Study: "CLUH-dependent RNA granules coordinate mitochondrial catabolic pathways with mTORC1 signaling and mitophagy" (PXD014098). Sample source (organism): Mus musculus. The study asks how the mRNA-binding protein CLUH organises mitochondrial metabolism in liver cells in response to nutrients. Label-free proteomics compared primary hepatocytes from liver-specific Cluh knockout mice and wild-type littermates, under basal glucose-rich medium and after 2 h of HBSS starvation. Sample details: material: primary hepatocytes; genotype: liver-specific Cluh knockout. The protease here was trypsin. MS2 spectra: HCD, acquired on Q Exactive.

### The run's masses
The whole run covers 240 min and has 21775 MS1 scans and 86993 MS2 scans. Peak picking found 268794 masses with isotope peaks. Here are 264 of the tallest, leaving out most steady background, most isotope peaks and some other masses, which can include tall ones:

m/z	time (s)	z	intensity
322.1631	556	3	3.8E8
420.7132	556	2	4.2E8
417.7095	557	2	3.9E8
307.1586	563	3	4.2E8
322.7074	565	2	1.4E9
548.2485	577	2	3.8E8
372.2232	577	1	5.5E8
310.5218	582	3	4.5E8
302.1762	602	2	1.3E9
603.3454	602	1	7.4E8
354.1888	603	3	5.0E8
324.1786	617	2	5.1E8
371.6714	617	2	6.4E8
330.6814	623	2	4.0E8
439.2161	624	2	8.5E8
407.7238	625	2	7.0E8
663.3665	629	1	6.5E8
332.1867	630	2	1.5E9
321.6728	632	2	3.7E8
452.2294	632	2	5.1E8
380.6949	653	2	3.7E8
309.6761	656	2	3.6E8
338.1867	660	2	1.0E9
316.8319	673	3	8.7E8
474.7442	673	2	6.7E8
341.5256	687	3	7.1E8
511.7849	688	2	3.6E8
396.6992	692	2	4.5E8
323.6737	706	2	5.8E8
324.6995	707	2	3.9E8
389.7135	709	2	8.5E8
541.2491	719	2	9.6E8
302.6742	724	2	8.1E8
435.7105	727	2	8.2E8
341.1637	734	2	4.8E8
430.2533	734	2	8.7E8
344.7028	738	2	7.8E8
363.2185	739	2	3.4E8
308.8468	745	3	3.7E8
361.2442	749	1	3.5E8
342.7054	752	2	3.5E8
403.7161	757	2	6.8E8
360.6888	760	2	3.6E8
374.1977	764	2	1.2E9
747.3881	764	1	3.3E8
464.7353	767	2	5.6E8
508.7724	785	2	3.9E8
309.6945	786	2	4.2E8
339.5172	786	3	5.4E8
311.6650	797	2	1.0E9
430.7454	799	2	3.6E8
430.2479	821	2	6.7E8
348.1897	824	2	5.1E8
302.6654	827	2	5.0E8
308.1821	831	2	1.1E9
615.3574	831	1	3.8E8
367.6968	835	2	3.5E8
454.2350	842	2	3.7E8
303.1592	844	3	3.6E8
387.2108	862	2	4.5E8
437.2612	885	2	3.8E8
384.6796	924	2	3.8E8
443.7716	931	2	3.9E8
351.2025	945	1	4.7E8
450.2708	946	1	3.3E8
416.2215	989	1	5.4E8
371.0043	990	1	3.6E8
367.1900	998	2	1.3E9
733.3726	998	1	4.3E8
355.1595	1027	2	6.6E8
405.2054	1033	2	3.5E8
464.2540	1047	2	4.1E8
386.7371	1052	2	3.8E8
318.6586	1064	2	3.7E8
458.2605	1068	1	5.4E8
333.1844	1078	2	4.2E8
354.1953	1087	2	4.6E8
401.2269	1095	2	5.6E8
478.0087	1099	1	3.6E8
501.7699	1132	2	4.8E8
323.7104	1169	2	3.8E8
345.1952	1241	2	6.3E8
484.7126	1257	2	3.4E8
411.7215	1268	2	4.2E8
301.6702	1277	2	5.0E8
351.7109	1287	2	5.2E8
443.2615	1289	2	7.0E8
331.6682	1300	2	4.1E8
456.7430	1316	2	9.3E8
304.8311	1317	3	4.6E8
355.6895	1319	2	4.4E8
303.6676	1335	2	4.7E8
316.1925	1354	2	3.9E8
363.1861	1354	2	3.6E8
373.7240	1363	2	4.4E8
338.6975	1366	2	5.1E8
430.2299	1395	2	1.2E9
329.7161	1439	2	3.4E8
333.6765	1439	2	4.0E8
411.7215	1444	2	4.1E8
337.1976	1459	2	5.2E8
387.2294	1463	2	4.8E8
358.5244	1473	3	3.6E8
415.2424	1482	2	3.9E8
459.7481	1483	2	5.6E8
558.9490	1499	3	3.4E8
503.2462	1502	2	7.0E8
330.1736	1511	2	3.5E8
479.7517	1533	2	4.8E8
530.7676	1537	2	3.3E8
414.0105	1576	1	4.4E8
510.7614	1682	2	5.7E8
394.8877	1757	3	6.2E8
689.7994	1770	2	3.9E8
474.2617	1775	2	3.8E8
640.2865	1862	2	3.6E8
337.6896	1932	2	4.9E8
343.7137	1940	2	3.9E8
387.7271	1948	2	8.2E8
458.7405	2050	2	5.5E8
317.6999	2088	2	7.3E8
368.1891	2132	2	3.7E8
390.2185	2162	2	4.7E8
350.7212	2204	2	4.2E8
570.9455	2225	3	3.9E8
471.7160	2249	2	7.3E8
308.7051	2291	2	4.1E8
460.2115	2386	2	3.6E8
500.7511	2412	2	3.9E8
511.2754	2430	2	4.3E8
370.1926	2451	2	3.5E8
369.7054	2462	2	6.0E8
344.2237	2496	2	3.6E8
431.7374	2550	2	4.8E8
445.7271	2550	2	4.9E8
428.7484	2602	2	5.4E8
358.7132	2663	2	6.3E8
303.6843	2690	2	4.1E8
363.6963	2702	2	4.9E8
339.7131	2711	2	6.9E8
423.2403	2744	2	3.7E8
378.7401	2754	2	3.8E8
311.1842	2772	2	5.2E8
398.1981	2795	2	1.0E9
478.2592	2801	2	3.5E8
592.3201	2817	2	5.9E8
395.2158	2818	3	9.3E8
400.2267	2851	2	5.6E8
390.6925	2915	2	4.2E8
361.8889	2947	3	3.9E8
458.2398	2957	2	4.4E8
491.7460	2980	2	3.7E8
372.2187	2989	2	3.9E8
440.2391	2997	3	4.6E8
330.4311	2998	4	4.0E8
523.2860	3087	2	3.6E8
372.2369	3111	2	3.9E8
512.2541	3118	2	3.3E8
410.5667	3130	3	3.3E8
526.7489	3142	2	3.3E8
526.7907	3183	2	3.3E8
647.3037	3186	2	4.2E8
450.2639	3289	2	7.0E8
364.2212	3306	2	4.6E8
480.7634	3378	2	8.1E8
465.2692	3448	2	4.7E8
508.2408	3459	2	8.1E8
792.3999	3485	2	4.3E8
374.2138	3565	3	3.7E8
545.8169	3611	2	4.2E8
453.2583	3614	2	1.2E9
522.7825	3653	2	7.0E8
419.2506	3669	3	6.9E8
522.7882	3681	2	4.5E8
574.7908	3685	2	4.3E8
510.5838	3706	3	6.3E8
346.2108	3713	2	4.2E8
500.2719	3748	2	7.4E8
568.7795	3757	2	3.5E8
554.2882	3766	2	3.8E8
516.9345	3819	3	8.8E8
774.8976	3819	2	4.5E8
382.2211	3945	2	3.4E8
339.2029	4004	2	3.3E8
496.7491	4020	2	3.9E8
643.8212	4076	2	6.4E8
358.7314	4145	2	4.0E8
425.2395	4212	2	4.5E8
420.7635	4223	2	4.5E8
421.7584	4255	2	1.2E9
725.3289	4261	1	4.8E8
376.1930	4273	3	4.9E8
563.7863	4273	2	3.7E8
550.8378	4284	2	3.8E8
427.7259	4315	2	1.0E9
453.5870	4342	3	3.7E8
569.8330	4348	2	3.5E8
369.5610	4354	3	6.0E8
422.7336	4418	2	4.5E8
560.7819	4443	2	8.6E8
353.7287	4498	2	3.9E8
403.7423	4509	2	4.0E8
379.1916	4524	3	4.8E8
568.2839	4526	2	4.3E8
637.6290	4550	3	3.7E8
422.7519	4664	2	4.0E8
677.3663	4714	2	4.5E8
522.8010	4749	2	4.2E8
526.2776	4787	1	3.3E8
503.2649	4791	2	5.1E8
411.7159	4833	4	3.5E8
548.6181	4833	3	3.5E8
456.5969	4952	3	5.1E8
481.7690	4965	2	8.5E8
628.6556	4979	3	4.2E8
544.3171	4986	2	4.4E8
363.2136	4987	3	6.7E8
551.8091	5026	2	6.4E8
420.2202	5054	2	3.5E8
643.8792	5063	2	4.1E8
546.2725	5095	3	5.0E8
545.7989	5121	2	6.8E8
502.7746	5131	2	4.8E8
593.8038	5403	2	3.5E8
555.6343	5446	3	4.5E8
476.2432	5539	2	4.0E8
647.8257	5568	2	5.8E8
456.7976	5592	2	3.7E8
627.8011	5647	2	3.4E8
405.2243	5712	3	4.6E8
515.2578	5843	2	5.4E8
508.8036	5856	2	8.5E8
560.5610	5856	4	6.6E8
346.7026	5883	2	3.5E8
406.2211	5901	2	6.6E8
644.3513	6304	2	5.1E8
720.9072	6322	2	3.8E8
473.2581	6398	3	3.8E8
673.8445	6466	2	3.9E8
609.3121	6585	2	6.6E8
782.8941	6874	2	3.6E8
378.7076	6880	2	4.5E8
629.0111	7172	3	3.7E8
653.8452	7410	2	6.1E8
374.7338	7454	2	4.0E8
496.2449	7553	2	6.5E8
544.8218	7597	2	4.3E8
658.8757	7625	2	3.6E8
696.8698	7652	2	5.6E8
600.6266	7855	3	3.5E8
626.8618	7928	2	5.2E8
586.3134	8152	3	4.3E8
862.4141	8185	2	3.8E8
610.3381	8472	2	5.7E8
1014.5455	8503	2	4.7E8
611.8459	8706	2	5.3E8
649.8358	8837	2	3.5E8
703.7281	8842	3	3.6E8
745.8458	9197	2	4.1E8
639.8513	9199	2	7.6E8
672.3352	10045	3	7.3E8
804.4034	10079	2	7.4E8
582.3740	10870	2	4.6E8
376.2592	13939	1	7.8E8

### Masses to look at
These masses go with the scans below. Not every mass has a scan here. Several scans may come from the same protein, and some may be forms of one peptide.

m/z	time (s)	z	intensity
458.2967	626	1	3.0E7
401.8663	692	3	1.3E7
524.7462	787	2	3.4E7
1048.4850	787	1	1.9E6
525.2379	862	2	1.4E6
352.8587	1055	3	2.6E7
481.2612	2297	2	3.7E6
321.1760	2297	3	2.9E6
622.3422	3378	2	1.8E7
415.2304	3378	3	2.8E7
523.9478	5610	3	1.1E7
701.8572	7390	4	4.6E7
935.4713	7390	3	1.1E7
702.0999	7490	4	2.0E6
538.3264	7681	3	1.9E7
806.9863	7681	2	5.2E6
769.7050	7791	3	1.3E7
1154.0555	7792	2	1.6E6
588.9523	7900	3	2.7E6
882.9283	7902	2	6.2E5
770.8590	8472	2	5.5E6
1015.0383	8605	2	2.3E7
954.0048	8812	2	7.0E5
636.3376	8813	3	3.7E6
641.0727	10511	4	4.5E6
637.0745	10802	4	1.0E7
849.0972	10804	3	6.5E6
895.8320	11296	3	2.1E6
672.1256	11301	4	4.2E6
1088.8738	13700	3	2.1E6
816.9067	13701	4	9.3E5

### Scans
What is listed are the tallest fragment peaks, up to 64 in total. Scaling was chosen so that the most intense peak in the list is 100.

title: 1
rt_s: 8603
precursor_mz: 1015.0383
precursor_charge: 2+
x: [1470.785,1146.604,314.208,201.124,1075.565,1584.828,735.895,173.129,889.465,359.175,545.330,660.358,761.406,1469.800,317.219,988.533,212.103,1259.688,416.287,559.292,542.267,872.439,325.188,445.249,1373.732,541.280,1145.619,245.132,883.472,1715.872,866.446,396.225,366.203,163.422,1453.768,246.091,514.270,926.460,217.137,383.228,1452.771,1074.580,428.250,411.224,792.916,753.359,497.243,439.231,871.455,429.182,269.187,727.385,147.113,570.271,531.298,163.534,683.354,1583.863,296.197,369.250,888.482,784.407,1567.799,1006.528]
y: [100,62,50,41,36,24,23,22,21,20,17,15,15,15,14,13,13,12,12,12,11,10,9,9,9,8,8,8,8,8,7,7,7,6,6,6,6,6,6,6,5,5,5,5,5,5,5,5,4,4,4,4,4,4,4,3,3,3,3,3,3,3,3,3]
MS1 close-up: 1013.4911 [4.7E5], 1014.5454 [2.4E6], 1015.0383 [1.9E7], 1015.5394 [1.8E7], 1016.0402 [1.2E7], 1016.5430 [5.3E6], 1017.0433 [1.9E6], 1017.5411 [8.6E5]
Peptide call: no confident match
Seems to contain ions of: TVLMNPNIASVQTNEVGLK [z=2] - y1 147.11, b2 201.12, b3 314.21, y3 317.22, y4 416.29, b4 445.25, y5 545.33, b5 559.29, b8 883.47, y8 888.48, y10 1074.58, y11 1145.62, y14 1469.80

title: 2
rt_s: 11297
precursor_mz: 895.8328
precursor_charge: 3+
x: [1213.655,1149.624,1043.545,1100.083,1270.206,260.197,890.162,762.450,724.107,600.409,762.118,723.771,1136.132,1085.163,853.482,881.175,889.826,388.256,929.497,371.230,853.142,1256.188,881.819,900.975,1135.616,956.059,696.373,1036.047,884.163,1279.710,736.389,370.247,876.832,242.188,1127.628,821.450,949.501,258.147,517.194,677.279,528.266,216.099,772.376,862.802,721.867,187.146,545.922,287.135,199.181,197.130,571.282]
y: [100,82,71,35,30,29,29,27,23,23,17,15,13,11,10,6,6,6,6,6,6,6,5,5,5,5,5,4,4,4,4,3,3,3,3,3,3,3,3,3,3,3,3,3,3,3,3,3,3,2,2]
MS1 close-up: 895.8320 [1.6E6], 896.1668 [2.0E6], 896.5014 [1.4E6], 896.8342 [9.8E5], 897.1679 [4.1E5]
Peptide call: GAGTDDSTLVRIVVTRSEIDLVQIK
Match confidence: 0.90
What each peak is:
ion	m/z
b23++	1213.66
b22++	1149.62
b20++	1043.55
b21++	1100.08
b24++	1270.21
y2	260.20
prec-NH3+++	890.16
y5	600.41
y19++	1085.16
y23+++ iso1	853.48
prec-H2O+++	889.83
y3	388.26
b18++	929.50
y3-NH3	371.23
y23+++	853.14
y3-H2O	370.25
y24+++	876.83
y2-H2O	242.19
b16++	821.45
b6	517.19
b11-H2O++	528.27
b4	287.14

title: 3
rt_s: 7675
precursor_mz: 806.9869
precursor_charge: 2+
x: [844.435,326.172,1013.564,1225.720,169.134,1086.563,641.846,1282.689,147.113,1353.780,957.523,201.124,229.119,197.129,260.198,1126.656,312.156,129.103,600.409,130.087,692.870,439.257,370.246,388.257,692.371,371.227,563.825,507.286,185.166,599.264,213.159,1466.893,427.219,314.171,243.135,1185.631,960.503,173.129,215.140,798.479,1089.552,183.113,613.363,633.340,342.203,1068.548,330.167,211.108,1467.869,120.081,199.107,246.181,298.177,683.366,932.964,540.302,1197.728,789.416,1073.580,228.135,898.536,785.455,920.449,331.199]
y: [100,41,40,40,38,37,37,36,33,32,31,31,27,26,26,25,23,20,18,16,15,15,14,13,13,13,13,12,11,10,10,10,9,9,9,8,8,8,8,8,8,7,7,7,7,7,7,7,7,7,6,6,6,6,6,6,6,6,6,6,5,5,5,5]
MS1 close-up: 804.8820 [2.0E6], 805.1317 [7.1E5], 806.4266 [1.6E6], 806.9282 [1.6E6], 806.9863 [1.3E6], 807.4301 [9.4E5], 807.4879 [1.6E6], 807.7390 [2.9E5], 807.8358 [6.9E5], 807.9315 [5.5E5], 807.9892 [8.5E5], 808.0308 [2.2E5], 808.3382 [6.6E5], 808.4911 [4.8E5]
Compared with scan 2, this peptide measures about 1072.52 Da lighter. The peaks in common include that scan's y2, y3 and y5. Moved by the same mass, divided by the ion's charge: that scan's b20++ to 507.29 (b9++ here), b21++ to 563.83 (b10++ here), b22++ to 613.36 (b11++ here).
Peptide call: IVVTRSEIDLVQIK
Match confidence: 0.99
What each peak is:
ion	m/z
b9	1013.56
b11	1225.72
y1	147.11
b12	1353.78
y2	260.20
b10	1126.66
y1-H2O	129.10
y5	600.41
y1-NH3	130.09
y3-H2O	370.25
y3	388.26
y3-NH3	371.23
b10++	563.83
b9++	507.29
a2	185.17
b2	213.16
prec-NH3++	798.48
b11++	613.36
int. IDL	342.20
a11	1197.73
b8	898.54
b7	785.46
Probable co-eluting peptide: EVTPVELPNC[Carbamidomethyl]NLVK [z=2] - b2 229.12, y2 246.18, b3 330.17, b4 427.22, y5 633.34, y7 844.44, y8 957.52, y9 1086.56, y10 1185.63, y11 1282.69

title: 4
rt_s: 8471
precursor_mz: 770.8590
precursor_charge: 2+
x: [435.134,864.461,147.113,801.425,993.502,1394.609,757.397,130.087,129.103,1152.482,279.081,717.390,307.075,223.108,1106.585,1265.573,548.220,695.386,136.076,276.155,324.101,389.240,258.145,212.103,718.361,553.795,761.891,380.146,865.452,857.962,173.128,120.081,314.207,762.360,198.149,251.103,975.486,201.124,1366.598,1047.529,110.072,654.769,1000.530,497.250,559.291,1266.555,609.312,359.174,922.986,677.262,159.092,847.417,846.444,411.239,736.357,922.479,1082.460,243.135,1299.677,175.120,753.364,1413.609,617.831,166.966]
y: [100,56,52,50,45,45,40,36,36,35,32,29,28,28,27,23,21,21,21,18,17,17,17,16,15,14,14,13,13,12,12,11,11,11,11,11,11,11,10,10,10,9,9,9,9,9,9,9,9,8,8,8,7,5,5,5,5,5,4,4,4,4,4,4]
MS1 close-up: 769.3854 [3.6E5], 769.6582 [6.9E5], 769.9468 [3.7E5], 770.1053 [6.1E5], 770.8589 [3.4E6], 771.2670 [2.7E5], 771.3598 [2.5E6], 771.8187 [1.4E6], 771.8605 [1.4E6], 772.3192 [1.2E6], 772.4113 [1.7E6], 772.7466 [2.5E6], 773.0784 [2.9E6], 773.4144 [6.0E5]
Peptide call: C[Pyro-carbamidomethyl]YQLEFGRDLEK
Match confidence: 0.75
What each peak is:
ion	m/z
b3	435.13
y7	864.46
y1	147.11
y8	993.50
b11	1394.61
y1-NH3	130.09
y1-H2O	129.10
b9	1152.48
a2	279.08
y6	717.39
b2	307.08
y9	1106.59
b10	1265.57
b4	548.22
Imm-Y	136.08
y2	276.16
y3	389.24
y2-H2O	258.15
y9++	553.80
Imm-F	120.08
y8-H2O	975.49
y8++	497.25
y10-NH3++	609.31
b5	677.26
y7-H2O	846.44
int. LE	243.14
y10++	617.83

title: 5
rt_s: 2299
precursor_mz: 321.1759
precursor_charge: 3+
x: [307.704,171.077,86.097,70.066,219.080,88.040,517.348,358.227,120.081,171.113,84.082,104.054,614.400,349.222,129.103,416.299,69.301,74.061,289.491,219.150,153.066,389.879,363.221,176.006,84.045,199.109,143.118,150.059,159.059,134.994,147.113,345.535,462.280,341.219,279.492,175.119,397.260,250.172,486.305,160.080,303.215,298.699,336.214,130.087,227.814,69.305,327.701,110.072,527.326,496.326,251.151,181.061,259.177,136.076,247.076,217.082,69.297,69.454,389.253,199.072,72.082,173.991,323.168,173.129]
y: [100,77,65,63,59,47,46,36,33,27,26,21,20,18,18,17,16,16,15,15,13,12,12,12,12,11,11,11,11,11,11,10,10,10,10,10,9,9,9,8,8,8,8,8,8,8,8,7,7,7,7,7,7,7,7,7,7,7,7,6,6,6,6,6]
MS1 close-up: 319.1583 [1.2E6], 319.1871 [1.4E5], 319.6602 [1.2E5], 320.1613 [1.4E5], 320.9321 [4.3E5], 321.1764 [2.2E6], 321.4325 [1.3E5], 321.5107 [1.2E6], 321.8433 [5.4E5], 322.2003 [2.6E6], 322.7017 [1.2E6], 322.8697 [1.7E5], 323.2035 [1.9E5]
Peptide call: DMTPTIRK
Match confidence: 0.99
What each peak is:
ion	m/z
y5++	307.70
Imm-L/I	86.10
Imm-P	70.07
a2	219.08
a1	88.04
y4	517.35
y6++	358.23
int. TP-CO	171.11
Imm-K-NH3	84.08
Imm-M	104.05
y5	614.40
y6-H2O++	349.22
y1-H2O	129.10
y3	416.30
y1++	74.06
int. TP	199.11
y1	147.11
y4-H2O++	250.17
y2	303.22
y5-H2O++	298.70
y1-NH3	130.09
y4++	259.18
b2	247.08

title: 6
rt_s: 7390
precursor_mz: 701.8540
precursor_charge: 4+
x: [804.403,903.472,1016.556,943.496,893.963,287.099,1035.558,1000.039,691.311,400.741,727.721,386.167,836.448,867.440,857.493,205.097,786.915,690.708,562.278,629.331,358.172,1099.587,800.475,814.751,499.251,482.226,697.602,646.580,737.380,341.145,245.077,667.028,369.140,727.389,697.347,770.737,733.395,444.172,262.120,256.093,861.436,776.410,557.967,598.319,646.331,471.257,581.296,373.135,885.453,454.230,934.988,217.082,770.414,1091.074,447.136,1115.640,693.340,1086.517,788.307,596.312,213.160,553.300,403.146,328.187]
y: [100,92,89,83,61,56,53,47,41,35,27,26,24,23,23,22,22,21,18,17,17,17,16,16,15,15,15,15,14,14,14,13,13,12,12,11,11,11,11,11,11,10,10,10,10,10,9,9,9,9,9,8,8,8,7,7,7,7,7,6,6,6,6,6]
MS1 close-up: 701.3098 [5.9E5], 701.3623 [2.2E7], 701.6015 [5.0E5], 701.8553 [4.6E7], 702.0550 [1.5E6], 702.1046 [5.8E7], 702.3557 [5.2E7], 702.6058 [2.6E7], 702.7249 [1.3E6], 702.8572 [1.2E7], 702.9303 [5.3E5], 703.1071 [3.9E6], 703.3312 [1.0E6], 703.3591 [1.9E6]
Peptide call: GFGTDEQAIVDVVSNRSNDQRQQIK
Match confidence: 0.99
What each peak is:
ion	m/z
y16++	943.50
y15++	893.96
y18++	1035.56
y17++	1000.04
y6++	400.74
y14++	836.45
y23+++	867.44
b2	205.10
y13++	786.92
y18+++	690.71
y16+++	629.33
y19++	1099.59
y6	800.48
y21+++	814.75
prec-NH3++++	697.60
y12++	737.38
int. DE	245.08
y17+++	667.03
prec-H2O++++	697.35
y19+++	733.40
int. DEQA	444.17
b3	262.12
y20+++	776.41
y14+++	557.97
int. DEQ	373.14
y15-NH3++	885.45
y16-NH3++	934.99
int. TD	217.08
y19-NH3++	1091.07
y15+++	596.31
int. IV	213.16
int. GTDE	403.15
int. IVD	328.19
Probable co-eluting peptide: GNDVLVIEC[Carbamidomethyl]NLR [z=2] - b3 287.10, b4 386.17, b5 499.25, y4 562.28, b6 598.32, y6 804.40, y7 903.47, y8 1016.56

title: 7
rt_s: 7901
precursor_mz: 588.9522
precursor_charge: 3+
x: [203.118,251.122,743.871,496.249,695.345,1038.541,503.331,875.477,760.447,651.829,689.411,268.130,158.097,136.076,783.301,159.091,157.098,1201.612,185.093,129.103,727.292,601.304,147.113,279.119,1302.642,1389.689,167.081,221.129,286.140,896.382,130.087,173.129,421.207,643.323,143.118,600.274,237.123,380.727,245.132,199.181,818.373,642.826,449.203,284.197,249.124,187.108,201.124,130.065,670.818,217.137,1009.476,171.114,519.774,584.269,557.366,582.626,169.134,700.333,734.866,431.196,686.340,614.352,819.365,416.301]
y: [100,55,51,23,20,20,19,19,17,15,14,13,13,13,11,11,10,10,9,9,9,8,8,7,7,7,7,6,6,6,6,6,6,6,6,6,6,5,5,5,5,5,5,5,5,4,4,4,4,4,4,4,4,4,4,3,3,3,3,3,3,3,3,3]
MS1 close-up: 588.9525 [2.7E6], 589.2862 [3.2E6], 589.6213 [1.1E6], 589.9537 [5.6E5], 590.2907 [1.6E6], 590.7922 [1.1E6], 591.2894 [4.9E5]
Peptide call: FMPSTYYDAWSLRK
Match confidence: 0.99
What each peak is:
ion	m/z
a2	251.12
y12++	743.87
y12+++	496.25
y11++	695.35
y8	1038.54
y4	503.33
y7	875.48
y6	760.45
y10++	651.83
y5	689.41
int. PST-H2O	268.13
Imm-Y	136.08
Imm-W	159.09
int. PS-CO	157.10
y9	1201.61
int. PS	185.09
y1-H2O	129.10
int. PSTYYD	727.29
y9++	601.30
y1	147.11
b2	279.12
y10	1302.64
y11	1389.69
int. PS-H2O	167.08
int. PST	286.14
y1-NH3	130.09
int. SL-CO	173.13
y10-H2O++ iso1	643.32
y6++	380.73
y10-H2O++	642.83
int. PSTY	449.20
int. SL	201.12
y8++	519.77
y12-H2O++	734.87
y11-H2O++	686.34
y3	416.30

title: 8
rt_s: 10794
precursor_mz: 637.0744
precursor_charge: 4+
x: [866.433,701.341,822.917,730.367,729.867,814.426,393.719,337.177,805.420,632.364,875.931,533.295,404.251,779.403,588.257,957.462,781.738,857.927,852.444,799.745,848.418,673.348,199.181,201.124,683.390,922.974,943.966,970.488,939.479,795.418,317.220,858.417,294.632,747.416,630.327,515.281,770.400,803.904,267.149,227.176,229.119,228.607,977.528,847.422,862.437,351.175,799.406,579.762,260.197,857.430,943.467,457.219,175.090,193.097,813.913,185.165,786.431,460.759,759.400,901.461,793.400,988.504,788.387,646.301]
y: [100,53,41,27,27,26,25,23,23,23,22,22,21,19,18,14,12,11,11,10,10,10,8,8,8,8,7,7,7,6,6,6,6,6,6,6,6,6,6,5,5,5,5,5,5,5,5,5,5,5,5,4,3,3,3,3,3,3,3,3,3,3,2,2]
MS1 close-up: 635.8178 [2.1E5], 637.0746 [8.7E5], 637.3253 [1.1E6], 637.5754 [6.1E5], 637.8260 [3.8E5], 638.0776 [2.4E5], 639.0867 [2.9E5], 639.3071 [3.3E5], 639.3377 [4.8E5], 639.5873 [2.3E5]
Peptide call: MANRDLLSSVSREFSGYVESGLK
Match confidence: 0.99
What each peak is:
ion	m/z
y16++	866.43
b6	701.34
y15++	822.92
b13++	730.37
y13++	729.87
b7	814.43
y22+++	805.42
y6	632.36
b16++	875.93
y5	533.30
y4	404.25
y14++	779.40
b5	588.26
b17++	957.46
y21+++	781.74
y16-NH3++	857.93
y8	852.44
a6	673.35
int. LL-CO	199.18
int. LS	201.12
y17++	922.97
b9-H2O	970.49
y9	939.48
y7	795.42
y3	317.22
b5++	294.63
y5-H2O	515.28
y14-H2O++	770.40
b14++	803.90
y5++	267.15
int. LL	227.18
int. DL	229.12
b4-NH3++	228.61
b15++	847.42
b6++	351.18
y2	260.20
y16-H2O++	857.43
int. ANRD	457.22
a2	175.09
y15-H2O++	813.91
a7	786.43
b8	901.46

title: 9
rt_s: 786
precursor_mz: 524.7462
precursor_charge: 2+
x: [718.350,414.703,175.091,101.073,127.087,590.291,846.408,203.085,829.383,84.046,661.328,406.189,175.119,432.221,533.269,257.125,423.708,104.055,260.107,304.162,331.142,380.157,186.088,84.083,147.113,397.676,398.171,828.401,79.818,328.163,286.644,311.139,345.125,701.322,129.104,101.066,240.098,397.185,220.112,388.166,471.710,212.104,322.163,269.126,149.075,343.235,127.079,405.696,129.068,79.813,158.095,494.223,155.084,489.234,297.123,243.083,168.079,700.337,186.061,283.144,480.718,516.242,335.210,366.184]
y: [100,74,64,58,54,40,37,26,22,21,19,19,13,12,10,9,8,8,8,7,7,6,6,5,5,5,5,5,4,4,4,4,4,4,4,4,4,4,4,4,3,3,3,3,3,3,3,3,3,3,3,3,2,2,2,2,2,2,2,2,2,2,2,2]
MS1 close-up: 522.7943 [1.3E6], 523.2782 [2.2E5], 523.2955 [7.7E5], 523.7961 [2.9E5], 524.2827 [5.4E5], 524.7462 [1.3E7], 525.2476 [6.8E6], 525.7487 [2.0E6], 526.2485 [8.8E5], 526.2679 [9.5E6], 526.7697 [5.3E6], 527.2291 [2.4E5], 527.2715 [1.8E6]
Peptide call: AMQGAGTQER
Match confidence: 0.99
What each peak is:
ion	m/z
y7	718.35
y8-H2O++	414.70
a2	175.09
y5	590.29
y8	846.41
b2	203.09
y8-NH3	829.38
y6	661.33
y1	175.12
y3	432.22
y4	533.27
int. QGA	257.13
y8++	423.71
Imm-M	104.06
int. MQ	260.11
y2	304.16
b3	331.14
int. QG	186.09
y8-H2O	828.40
y5-H2O++	286.64
y7-NH3	701.32
b4	388.17
y6-H2O++	322.16
int. GA	129.07
y1-NH3	158.10
y9++	489.23
y7-H2O	700.34
y9-NH3++	480.72

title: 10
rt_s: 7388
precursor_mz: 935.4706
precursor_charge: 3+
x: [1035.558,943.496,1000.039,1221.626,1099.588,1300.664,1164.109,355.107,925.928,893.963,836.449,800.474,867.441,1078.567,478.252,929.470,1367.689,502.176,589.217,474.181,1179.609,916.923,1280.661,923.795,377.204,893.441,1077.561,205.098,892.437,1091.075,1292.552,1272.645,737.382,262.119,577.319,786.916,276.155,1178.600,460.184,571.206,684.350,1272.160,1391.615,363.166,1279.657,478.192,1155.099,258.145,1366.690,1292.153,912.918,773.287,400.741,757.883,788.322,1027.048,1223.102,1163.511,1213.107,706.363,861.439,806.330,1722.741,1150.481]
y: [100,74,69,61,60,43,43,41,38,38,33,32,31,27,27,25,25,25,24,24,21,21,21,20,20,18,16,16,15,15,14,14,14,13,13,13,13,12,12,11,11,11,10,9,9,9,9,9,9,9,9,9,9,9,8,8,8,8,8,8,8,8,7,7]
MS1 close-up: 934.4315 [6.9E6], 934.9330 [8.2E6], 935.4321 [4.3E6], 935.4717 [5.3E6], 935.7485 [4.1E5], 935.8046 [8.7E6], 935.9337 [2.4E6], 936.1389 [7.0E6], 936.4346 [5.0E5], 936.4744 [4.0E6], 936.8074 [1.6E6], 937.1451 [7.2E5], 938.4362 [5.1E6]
Same neutral mass as scan 6, in a different charge state and at about the same time. Shared peaks include that scan's y13++, y14++, y15++, y16++, y17++, y18++, y19++ and y23+++.
Peptide call: GFGTDEQAIVDVVSNRSNDQRQQIK
Match confidence: 0.99
What each peak is:
ion	m/z
y18++	1035.56
y16++	943.50
y17++	1000.04
y21++	1221.63
y19++	1099.59
y23++	1300.66
y20++	1164.11
y15++	893.96
y14++	836.45
y6	800.47
y23+++	867.44
prec-H2O+++	929.47
int. TDEQ	474.18
b2	205.10
y19-NH3++	1091.08
y12++	737.38
b3	262.12
y13++	786.92
b5-H2O	460.18
b4	363.17
b5	478.19
y20-H2O++	1155.10
y23-NH3++	1292.15
y6++	400.74
b8-H2O	788.32
y18-NH3++	1027.05
y21-NH3++	1213.11
b8	806.33

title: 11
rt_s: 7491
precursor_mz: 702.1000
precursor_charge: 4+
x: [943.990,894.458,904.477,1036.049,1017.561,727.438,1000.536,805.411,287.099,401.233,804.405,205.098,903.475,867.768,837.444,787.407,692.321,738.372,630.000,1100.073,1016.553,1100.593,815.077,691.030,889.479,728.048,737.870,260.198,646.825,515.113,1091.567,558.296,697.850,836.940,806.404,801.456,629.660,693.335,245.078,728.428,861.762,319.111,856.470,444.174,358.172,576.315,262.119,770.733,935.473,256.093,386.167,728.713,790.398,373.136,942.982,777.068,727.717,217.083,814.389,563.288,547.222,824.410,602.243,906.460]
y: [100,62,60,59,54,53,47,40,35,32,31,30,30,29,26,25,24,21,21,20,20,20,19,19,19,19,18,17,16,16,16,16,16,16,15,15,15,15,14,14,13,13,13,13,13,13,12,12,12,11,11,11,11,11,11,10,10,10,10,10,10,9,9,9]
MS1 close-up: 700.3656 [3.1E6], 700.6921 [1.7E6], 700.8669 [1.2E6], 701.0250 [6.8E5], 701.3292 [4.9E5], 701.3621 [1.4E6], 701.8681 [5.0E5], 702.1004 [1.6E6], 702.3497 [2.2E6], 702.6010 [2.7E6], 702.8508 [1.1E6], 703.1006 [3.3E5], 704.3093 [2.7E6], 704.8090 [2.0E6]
Peptide call: GFGTDEQAIVDVVSNRSNDQRQQ[Deamidated]IK
Match confidence: 0.35
Other possibilities: GFGTDEQAIVDVVSNRSNDQRQ[Deamidated]QIK (prob. 0.30); GFGTDEQAIVDVVSNRSNDQ[Deamidated]RQQIK (prob. 0.30)
What each peak is under the best match:
ion	m/z
y16++	943.99
y15++	894.46
y18++	1036.05
y17++	1000.54
y6++	401.23
b2	205.10
y23+++	867.77
y14++ iso1	837.44
y13++	787.41
y12++ iso1	738.37
y16+++ iso1	630.00
y19++	1100.07
y21+++	815.08
y18+++	691.03
y12++	737.87
y2	260.20
y19-NH3++	1091.57
y14+++	558.30
prec-NH3++++	697.85
y14++	836.94
y6	801.46
y16+++	629.66
int. DE	245.08
int. DEQA	444.17
b3	262.12
y16-NH3++	935.47
int. DEQ	373.14
int. TD	217.08

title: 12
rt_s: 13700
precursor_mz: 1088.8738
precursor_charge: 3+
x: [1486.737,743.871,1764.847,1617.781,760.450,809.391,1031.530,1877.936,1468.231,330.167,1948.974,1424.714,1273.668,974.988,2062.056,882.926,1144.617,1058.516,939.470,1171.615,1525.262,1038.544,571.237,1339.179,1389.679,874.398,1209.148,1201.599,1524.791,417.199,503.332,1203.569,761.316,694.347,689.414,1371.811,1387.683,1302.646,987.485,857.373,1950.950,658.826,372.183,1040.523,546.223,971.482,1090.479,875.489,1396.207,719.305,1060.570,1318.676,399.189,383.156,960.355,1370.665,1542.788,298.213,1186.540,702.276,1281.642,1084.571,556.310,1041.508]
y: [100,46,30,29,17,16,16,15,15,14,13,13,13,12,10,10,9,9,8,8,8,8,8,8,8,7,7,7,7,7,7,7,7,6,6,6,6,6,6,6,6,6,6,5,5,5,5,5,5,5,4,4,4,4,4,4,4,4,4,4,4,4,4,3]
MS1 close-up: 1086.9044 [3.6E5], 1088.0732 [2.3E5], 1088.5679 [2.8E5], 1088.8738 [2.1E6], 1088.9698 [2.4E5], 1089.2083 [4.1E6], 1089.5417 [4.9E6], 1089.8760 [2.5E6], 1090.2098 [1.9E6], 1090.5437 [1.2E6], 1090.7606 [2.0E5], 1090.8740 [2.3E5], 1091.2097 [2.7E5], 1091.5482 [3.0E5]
Against scan 7, this peptide measures about 1499.76 Da heavier. Shared peaks include that scan's y4, y5, y6, y8, y9, y10, y11 and y12++.
Peptide call: SELSGNMEELILALFMPSTYYDAWSLRK
Match confidence: 0.99
What each peak is:
ion	m/z
y12	1486.74
y12++	743.87
y14	1764.85
y13	1617.78
y6	760.45
y13++	809.39
y17++	1031.53
y15	1877.94
y25++	1468.23
b3	330.17
y16	1948.97
y24++	1424.71
y21++	1273.67
y16++	974.99
y17	2062.06
y14++	882.93
y19++	1144.62
y15++	939.47
y8	1038.54
b6-NH3	571.24
y22++	1339.18
y11	1389.68
y20++	1209.15
y9	1201.60
b4	417.20
y4	503.33
b11	1203.57
y5	689.41
b13	1387.68
y10	1302.65
b10	1090.48
y23++	1396.21
b7	719.31
b4-H2O	399.19
b9-NH3	960.36
b13-NH3	1370.67
int. ILA	298.21
b11-NH3	1186.54
b7-NH3	702.28

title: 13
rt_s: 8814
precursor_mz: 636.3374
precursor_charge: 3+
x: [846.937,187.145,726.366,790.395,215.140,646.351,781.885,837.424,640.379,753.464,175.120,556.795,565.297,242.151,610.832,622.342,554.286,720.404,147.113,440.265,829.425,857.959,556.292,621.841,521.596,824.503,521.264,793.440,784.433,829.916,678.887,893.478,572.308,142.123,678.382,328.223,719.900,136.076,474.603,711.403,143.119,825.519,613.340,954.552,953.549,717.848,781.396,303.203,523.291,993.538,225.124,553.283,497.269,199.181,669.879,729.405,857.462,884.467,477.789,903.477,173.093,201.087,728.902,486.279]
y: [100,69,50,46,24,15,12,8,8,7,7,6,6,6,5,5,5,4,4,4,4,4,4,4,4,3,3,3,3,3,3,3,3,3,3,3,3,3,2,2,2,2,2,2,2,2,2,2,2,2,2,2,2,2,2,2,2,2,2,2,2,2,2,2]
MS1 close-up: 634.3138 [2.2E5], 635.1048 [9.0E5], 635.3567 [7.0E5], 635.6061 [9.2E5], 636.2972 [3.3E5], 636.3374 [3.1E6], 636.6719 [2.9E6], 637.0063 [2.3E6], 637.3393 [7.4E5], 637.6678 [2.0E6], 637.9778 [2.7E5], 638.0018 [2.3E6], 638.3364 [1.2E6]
Peptide call: TILQC[Carbamidomethyl]ALNRPAFFAER
Match confidence: 0.99
What each peak is:
ion	m/z
y14++	846.94
a2	187.15
y12++	726.37
y13++	790.40
b2	215.14
y11++	646.35
y13-NH3++	781.89
y7	837.42
y1	175.12
int. LQ	242.15
y10++	610.83
y9++	554.29
b3	328.22
y12-NH3++	717.85
y13-H2O++	781.40
y8	993.54
y8++	497.27
y15++	903.48
int. AE-CO	173.09
int. AE	201.09

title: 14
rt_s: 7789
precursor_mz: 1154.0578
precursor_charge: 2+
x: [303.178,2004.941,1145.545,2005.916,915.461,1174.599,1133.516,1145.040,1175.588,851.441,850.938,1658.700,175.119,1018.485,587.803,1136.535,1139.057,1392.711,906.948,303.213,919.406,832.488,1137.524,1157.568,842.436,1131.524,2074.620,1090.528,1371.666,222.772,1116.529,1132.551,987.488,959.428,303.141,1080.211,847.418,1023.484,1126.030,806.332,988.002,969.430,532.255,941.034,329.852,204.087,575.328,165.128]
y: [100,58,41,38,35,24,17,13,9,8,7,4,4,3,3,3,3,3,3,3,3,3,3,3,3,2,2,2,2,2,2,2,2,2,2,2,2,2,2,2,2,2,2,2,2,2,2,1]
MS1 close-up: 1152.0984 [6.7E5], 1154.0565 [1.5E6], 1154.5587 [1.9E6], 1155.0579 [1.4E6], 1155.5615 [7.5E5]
Relative to scan 10, this peptide measures about 497.29 Da lighter. Shared peaks include scan 10's b8. Moved by the same mass, divided by the ion's charge: scan 10's y6 to 303.18 (y2 here), y14++ to 587.80 (y10++ here), y19++ to 850.94 (y15++ here), y20++ to 915.46 (y16++ here).
Peptide call: GFGTDEQAIVDVVSNRSNDQR
Match confidence: 0.99
What each peak is:
ion	m/z
y2	303.18
b19	2004.94
prec-NH3++	1145.55
y16++	915.46
y10	1174.60
b11	1133.52
prec-H2O++	1145.04
y15++ iso1	851.44
y15++	850.94
y1	175.12
b10	1018.49
y10++	587.80
y16-NH3++	906.95
b9	919.41
y10-NH3	1157.57
y15-NH3++	842.44
y12-NH3	1371.67
y20-H2O++	1116.53
y8-NH3	959.43
y18++	1023.48
b8	806.33
y4	532.26

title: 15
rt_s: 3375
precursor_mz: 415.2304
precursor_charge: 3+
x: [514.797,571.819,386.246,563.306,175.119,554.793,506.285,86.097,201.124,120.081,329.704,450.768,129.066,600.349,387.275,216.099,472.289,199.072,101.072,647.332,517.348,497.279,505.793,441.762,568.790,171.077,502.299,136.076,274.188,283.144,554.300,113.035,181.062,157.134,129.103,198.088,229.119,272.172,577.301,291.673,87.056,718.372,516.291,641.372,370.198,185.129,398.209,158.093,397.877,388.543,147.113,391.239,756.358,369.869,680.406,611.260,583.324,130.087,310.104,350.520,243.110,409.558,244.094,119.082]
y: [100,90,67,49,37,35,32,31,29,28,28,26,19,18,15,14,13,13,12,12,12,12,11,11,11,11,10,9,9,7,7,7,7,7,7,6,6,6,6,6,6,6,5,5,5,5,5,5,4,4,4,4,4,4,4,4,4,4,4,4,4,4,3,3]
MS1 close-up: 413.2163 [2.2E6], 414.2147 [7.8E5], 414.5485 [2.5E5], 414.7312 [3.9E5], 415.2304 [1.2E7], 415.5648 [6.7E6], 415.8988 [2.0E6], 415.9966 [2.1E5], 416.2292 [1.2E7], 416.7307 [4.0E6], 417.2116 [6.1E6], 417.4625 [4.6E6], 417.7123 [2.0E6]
Peptide call: TNQEIRDIVR
Match confidence: 0.99
What each peak is:
ion	m/z
y8++	514.80
y9++	571.82
y6++	386.25
y9-NH3++	563.31
y1	175.12
y8-NH3++	506.29
Imm-L/I	86.10
int. DI-CO	201.12
y5++	329.70
y7++	450.77
y3	387.28
b2	216.10
b2-NH3	199.07
Imm-Q	101.07
y8-H2O++	505.79
y7-H2O++	441.76
y4	502.30
y2	274.19
b2-H2O	198.09
int. DI	229.12
Imm-N	87.06
y5-NH3	641.37
y1-NH3	158.09
int. NQ	243.11
prec-NH3+++	409.56

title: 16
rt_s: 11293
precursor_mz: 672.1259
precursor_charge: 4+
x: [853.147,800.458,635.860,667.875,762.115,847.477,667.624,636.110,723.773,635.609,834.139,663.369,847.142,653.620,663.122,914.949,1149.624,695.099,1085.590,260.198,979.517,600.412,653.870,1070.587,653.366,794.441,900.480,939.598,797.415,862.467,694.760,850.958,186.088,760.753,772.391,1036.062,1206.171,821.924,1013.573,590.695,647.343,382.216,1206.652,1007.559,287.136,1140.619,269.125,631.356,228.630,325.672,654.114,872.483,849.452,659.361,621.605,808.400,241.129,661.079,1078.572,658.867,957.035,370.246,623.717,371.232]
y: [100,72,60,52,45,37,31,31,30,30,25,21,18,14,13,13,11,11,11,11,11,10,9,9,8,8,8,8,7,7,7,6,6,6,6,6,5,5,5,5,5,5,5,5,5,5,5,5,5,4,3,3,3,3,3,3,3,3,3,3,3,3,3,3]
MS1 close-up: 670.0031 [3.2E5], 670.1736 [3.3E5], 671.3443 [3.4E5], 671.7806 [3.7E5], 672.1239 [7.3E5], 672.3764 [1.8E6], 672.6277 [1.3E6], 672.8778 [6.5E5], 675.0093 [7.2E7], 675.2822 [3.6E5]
The same neutral mass as scan 2, at another charge and at about the same time. Recurring here: that scan's b4, b22++, y2, y5 and y23+++.
Peptide call: GAGTDDSTLVRIVVTRSEIDLVQIK
Match confidence: 0.90
What each peak is:
ion	m/z
y23+++	853.15
y21+++	800.46
prec-NH3++++	667.88
y20+++	762.12
prec-H2O++++	667.62
y19+++	723.77
y22+++	834.14
b22++	1149.62
y18+++ iso1	695.10
y2	260.20
y5	600.41
y18+++	694.76
b3	186.09
b4	287.14
b22-H2O++	1140.62
b4-H2O	269.13
y17+++	661.08
y3-H2O	370.25
y3-NH3	371.23

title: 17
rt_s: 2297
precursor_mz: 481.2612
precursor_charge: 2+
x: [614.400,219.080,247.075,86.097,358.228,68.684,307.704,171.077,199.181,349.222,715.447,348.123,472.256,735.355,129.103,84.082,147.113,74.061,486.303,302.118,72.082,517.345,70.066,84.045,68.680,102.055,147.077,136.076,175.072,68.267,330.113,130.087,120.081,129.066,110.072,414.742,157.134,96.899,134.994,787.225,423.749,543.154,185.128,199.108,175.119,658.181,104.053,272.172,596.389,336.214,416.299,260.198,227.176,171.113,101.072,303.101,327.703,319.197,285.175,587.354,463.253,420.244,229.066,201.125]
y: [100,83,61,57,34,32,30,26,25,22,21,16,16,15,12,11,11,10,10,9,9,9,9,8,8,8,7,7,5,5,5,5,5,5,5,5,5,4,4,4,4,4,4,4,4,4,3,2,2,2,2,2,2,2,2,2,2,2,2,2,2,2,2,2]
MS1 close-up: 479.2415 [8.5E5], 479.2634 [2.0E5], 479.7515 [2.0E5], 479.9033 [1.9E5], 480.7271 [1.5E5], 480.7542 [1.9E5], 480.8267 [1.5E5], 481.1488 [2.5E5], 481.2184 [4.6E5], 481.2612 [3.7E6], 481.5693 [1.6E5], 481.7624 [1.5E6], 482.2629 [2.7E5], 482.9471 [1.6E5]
The same neutral mass as scan 5, in a different charge state and at about the same time. Shared peaks include that scan's b2, y1, y3, y4, y5, y5++ and y6++.
Peptide call: DMTPTIRK
Match confidence: 0.99
What each peak is:
ion	m/z
y5	614.40
a2	219.08
b2	247.08
Imm-L/I	86.10
y6++	358.23
y5++	307.70
y6-H2O++	349.22
y6	715.45
b3	348.12
prec-H2O++	472.26
y1-H2O	129.10
Imm-K-NH3	84.08
y1	147.11
Imm-T	74.06
y4	517.35
Imm-P	70.07
b3-H2O	330.11
y1-NH3	130.09
y7-H2O++	414.74
y7++	423.75
int. TP	199.11
Imm-M	104.05
y5-H2O	596.39
y3	416.30
int. TP-CO	171.11
b2-H2O	229.07

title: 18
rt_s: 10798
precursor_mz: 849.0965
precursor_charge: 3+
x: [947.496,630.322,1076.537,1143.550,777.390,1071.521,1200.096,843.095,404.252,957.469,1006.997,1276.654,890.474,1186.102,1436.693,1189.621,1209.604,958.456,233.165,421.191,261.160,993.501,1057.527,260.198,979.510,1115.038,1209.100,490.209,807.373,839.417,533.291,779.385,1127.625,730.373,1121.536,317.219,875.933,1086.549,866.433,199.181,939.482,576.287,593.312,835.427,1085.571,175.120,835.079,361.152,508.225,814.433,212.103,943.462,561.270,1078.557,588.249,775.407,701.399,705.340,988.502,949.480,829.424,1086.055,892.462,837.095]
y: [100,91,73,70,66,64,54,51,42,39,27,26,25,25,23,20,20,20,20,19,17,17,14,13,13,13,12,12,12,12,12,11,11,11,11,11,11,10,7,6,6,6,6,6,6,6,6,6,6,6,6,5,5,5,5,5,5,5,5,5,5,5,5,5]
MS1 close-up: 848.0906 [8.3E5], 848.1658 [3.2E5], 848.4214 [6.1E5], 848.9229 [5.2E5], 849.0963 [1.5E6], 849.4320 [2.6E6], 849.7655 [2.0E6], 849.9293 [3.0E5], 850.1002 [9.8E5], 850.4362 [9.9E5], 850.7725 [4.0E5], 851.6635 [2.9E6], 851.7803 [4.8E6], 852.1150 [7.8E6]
The same neutral mass as scan 8, in a different charge state and at about the same time. The peaks in common include scan 8's b16++, b17++, y2, y3, y4, y5, y9 and y16++.
Peptide call: MANRDLLSSVSREFSGYVESGLK
Match confidence: 0.99
What each peak is:
ion	m/z
b21++	1143.55
b19++	1071.52
b22++	1200.10
prec-H2O+++	843.10
y4	404.25
b17++	957.47
b18++	1007.00
y2	260.20
y18++	979.51
b20++	1115.04
y5	533.29
b13++	730.37
y3	317.22
b16++	875.93
y10	1086.55
y16++	866.43
y9	939.48
y8-NH3	835.43
b7	814.43
b9	988.50

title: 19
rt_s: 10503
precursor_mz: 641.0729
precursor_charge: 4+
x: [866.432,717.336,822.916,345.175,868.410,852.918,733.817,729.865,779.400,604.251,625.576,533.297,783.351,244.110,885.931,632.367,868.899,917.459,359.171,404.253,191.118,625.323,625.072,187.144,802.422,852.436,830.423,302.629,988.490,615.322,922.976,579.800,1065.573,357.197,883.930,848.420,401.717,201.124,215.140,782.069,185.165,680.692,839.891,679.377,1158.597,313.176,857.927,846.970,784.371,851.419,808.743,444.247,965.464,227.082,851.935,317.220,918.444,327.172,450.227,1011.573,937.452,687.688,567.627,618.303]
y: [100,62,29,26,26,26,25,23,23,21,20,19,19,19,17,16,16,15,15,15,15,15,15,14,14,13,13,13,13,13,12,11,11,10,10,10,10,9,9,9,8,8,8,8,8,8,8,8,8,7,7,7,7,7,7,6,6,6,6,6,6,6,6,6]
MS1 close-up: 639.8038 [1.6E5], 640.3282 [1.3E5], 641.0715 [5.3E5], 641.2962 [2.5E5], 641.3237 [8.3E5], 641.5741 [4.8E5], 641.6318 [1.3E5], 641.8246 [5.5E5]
Compared with scan 8, this peptide measures about 15.99 Da heavier. The peaks in common include scan 8's y5, y6, y8, y13++, y14++, y15++, y16++ and y17++. Shifted by that mass, divided by the ion's charge: scan 8's b5 to 604.25, b5++ to 302.63, b6 to 717.34, b6++ to 359.17, b7 to 830.42.
Peptide call: M[Oxidation]ANRDLLSSVSREFSGYVESGLK
Match confidence: 0.99
What each peak is:
ion	m/z
y16++	866.43
b6	717.34
y15++	822.92
y13++	729.87
y14++	779.40
b5	604.25
prec-CH4SO++++ iso2	625.58
y5	533.30
y6	632.37
b8	917.46
b6++	359.17
y4	404.25
prec-CH4SO++++ iso1	625.32
prec-CH4SO++++	625.07
a7	802.42
y8	852.44
b7	830.42
b5++	302.63
y17++	922.98
b16++	883.93
int. LS	201.12
y16-NH3++	857.93
b17++	965.46
y3	317.22
b8-H2O++	450.23

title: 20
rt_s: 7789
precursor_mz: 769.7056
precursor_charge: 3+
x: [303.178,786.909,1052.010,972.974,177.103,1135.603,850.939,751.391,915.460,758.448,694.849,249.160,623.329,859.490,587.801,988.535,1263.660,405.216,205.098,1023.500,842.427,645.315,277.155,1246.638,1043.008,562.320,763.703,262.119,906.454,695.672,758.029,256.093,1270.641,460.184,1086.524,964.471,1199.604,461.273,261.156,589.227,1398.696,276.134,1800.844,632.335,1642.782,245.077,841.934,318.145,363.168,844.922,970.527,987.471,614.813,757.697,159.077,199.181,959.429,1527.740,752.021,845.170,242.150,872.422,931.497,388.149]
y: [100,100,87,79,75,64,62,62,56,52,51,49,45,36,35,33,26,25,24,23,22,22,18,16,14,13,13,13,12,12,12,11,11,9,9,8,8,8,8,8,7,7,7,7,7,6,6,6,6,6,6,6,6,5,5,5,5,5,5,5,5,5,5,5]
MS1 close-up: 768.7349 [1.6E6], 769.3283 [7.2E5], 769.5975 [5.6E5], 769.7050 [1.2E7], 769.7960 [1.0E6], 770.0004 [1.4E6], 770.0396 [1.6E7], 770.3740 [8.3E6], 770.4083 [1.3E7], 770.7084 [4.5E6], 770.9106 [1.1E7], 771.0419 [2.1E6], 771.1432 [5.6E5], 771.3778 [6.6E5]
Same neutral mass as scan 14, at another charge and at about the same time. Shared peaks include scan 14's y2, y10++, y15++, y16++ and y18++.
Peptide call: GFGTDEQAIVDVVSNRSNDQR
Match confidence: 0.99
What each peak is:
ion	m/z
y2	303.18
y14++	786.91
y19++	1052.01
y17++	972.97
a2	177.10
y15++	850.94
y13++	751.39
y16++	915.46
y12++	694.85
y10++	587.80
b2	205.10
y18++	1023.50
y15-NH3++	842.43
y11++	645.32
y19-H2O++	1043.01
prec-H2O+++	763.70
b3	262.12
y16-H2O++	906.45
b5-H2O	460.18
b6-H2O	589.23
int. DE	245.08
y15-H2O++	841.93
b4	363.17
b16++	844.92
int. GT	159.08
y8-NH3	959.43
Probable co-eluting peptide: YIQFETPVTSINK [z=2] - y2 261.16, b2 277.16, b3 405.22, y4 461.27, y5 562.32, y8 859.49, y9 988.54, y10 1135.60, y11 1263.66

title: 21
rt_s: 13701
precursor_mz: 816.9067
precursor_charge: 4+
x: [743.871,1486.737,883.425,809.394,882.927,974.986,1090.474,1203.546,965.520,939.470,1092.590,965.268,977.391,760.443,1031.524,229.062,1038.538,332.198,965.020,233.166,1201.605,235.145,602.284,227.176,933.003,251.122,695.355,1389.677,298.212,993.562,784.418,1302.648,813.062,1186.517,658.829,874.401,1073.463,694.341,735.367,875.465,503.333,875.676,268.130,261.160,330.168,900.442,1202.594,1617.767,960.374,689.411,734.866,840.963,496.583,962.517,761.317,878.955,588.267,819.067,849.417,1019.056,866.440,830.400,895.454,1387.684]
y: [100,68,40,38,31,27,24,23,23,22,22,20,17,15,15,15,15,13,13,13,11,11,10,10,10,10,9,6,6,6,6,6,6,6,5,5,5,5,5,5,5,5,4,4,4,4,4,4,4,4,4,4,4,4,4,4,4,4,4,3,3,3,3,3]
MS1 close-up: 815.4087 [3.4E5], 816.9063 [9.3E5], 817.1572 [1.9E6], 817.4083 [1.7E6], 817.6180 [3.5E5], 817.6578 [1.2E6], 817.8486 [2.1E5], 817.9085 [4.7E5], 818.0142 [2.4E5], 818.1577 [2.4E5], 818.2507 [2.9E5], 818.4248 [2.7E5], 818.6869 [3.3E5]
The same neutral mass as scan 12, at another charge and at about the same time. Recurring here: scan 12's y12, y12++, y13, y13++, y14++, y15++, y16++ and y17++.
Peptide call: SELSGNMEELILALFMPSTYYDAWSLRK
Match confidence: 0.99
What each peak is:
ion	m/z
y12++	743.87
y12	1486.74
y14++ iso1	883.43
y13++	809.39
y14++	882.93
y16++	974.99
b10	1090.47
b11	1203.55
y15++	939.47
b9	977.39
y6	760.44
y17++	1031.52
y8	1038.54
int. ALF	332.20
int. LF-CO	233.17
y9	1201.61
int. LI	227.18
y11++	695.36
y11	1389.68
int. ILA	298.21
y10	1302.65
b11-NH3	1186.52
y14-NH3++	874.40
b10-NH3	1073.46
y12-NH3++	735.37
y7	875.47
y4	503.33
int. LF	261.16
b3	330.17
y13	1617.77
b9-NH3	960.37
y5	689.41
y12-H2O++	734.87
b6	588.27
b13	1387.68

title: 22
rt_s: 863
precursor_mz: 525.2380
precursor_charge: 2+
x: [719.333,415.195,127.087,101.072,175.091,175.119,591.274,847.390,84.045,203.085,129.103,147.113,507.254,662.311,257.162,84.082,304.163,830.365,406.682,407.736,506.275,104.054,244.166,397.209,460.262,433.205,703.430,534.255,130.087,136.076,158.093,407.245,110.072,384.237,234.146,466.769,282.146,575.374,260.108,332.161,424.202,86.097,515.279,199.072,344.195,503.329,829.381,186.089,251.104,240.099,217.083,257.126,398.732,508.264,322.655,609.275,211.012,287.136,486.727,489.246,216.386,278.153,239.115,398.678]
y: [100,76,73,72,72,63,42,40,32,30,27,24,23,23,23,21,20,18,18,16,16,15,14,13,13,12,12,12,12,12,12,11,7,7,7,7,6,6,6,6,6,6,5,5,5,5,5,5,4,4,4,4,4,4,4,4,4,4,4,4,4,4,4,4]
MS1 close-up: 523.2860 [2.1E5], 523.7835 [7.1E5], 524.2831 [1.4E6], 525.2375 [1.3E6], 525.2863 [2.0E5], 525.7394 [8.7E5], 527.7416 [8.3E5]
Against scan 9, the neutral mass is about 0.98 Da heavier. Shared peaks include that scan's b2, y1 and y2. Shifted by that mass: scan 9's y3 to 433.21, y4 to 534.26, y5 to 591.27, y6 to 662.31, y7 to 719.33.
Peptide call: AMQGAGTQ[Deamidated]ER
Match confidence: 0.99
What each peak is:
ion	m/z
y7	719.33
y3-H2O	415.20
Imm-Q	101.07
a2	175.09
y1	175.12
y5	591.27
y8	847.39
Imm-E-H2O	84.05
b2	203.09
y6	662.31
y2	304.16
y8-NH3	830.37
Imm-M	104.05
y3	433.21
y4	534.26
y1-NH3	158.09
int. MQ	260.11
y8++	424.20
y8-H2O	829.38
int. QG	186.09
int. QGA	257.13
y6-H2O++	322.66
y2-NH3	287.14

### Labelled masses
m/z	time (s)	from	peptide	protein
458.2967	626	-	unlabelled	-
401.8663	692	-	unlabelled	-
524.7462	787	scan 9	AMQGAGTQER	Anxa7
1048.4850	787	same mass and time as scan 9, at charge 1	AMQGAGTQER	Anxa7
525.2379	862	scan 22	AMQGAGTQ[Deamidated]ER	Anxa7
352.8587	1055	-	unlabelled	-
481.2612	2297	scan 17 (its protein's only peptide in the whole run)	DMTPTIRK	Ebag9 (rests on one peptide)
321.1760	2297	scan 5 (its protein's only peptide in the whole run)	DMTPTIRK	Ebag9 (rests on one peptide)
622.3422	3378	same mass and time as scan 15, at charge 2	TNQEIRDIVR	Anxa7
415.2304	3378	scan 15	TNQEIRDIVR	Anxa7
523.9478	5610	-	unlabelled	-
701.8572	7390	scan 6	GFGTDEQAIVDVVSNRSNDQRQQIK	Anxa7
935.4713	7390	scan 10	GFGTDEQAIVDVVSNRSNDQRQQIK	Anxa7
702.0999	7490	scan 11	GFGTDEQAIVDVVSNRSNDQRQQ[Deamidated]IK (site uncertain)	Anxa7
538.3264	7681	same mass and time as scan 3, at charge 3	IVVTRSEIDLVQIK	Anxa7
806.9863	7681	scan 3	IVVTRSEIDLVQIK	Anxa7
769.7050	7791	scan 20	GFGTDEQAIVDVVSNRSNDQR	Anxa7
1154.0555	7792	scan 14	GFGTDEQAIVDVVSNRSNDQR	Anxa7
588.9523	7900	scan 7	FMPSTYYDAWSLRK	Anxa7
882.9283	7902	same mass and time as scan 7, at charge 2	FMPSTYYDAWSLRK	Anxa7
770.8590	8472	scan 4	C[Pyro-carbamidomethyl]YQLEFGRDLEK (uncertain)	Anxa7, if the peptide is right
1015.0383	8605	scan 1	unlabelled	-
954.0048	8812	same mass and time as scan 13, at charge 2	TILQC[Carbamidomethyl]ALNRPAFFAER	Anxa7
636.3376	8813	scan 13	TILQC[Carbamidomethyl]ALNRPAFFAER	Anxa7
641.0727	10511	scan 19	M[Oxidation]ANRDLLSSVSREFSGYVESGLK	Anxa7
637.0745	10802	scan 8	MANRDLLSSVSREFSGYVESGLK	Anxa7
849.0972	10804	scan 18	MANRDLLSSVSREFSGYVESGLK	Anxa7
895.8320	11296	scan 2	GAGTDDSTLVRIVVTRSEIDLVQIK	Anxa7
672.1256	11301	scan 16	GAGTDDSTLVRIVVTRSEIDLVQIK	Anxa7
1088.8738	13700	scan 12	SELSGNMEELILALFMPSTYYDAWSLRK	Anxa7
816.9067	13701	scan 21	SELSGNMEELILALFMPSTYYDAWSLRK	Anxa7

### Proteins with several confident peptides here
- Scans 2, 3, 6, 7, 8, 9, 10, 11, 12, 13, 14, 15, 16, 18, 19, 20, 21 and 22: 10 peptides of Annexin A7 (Anxa7, Q07076). These scans cover residues 175-199, 216-253, 263-272, 361-399 and 406-430 of its 463 residues. Scan 4 may belong here too.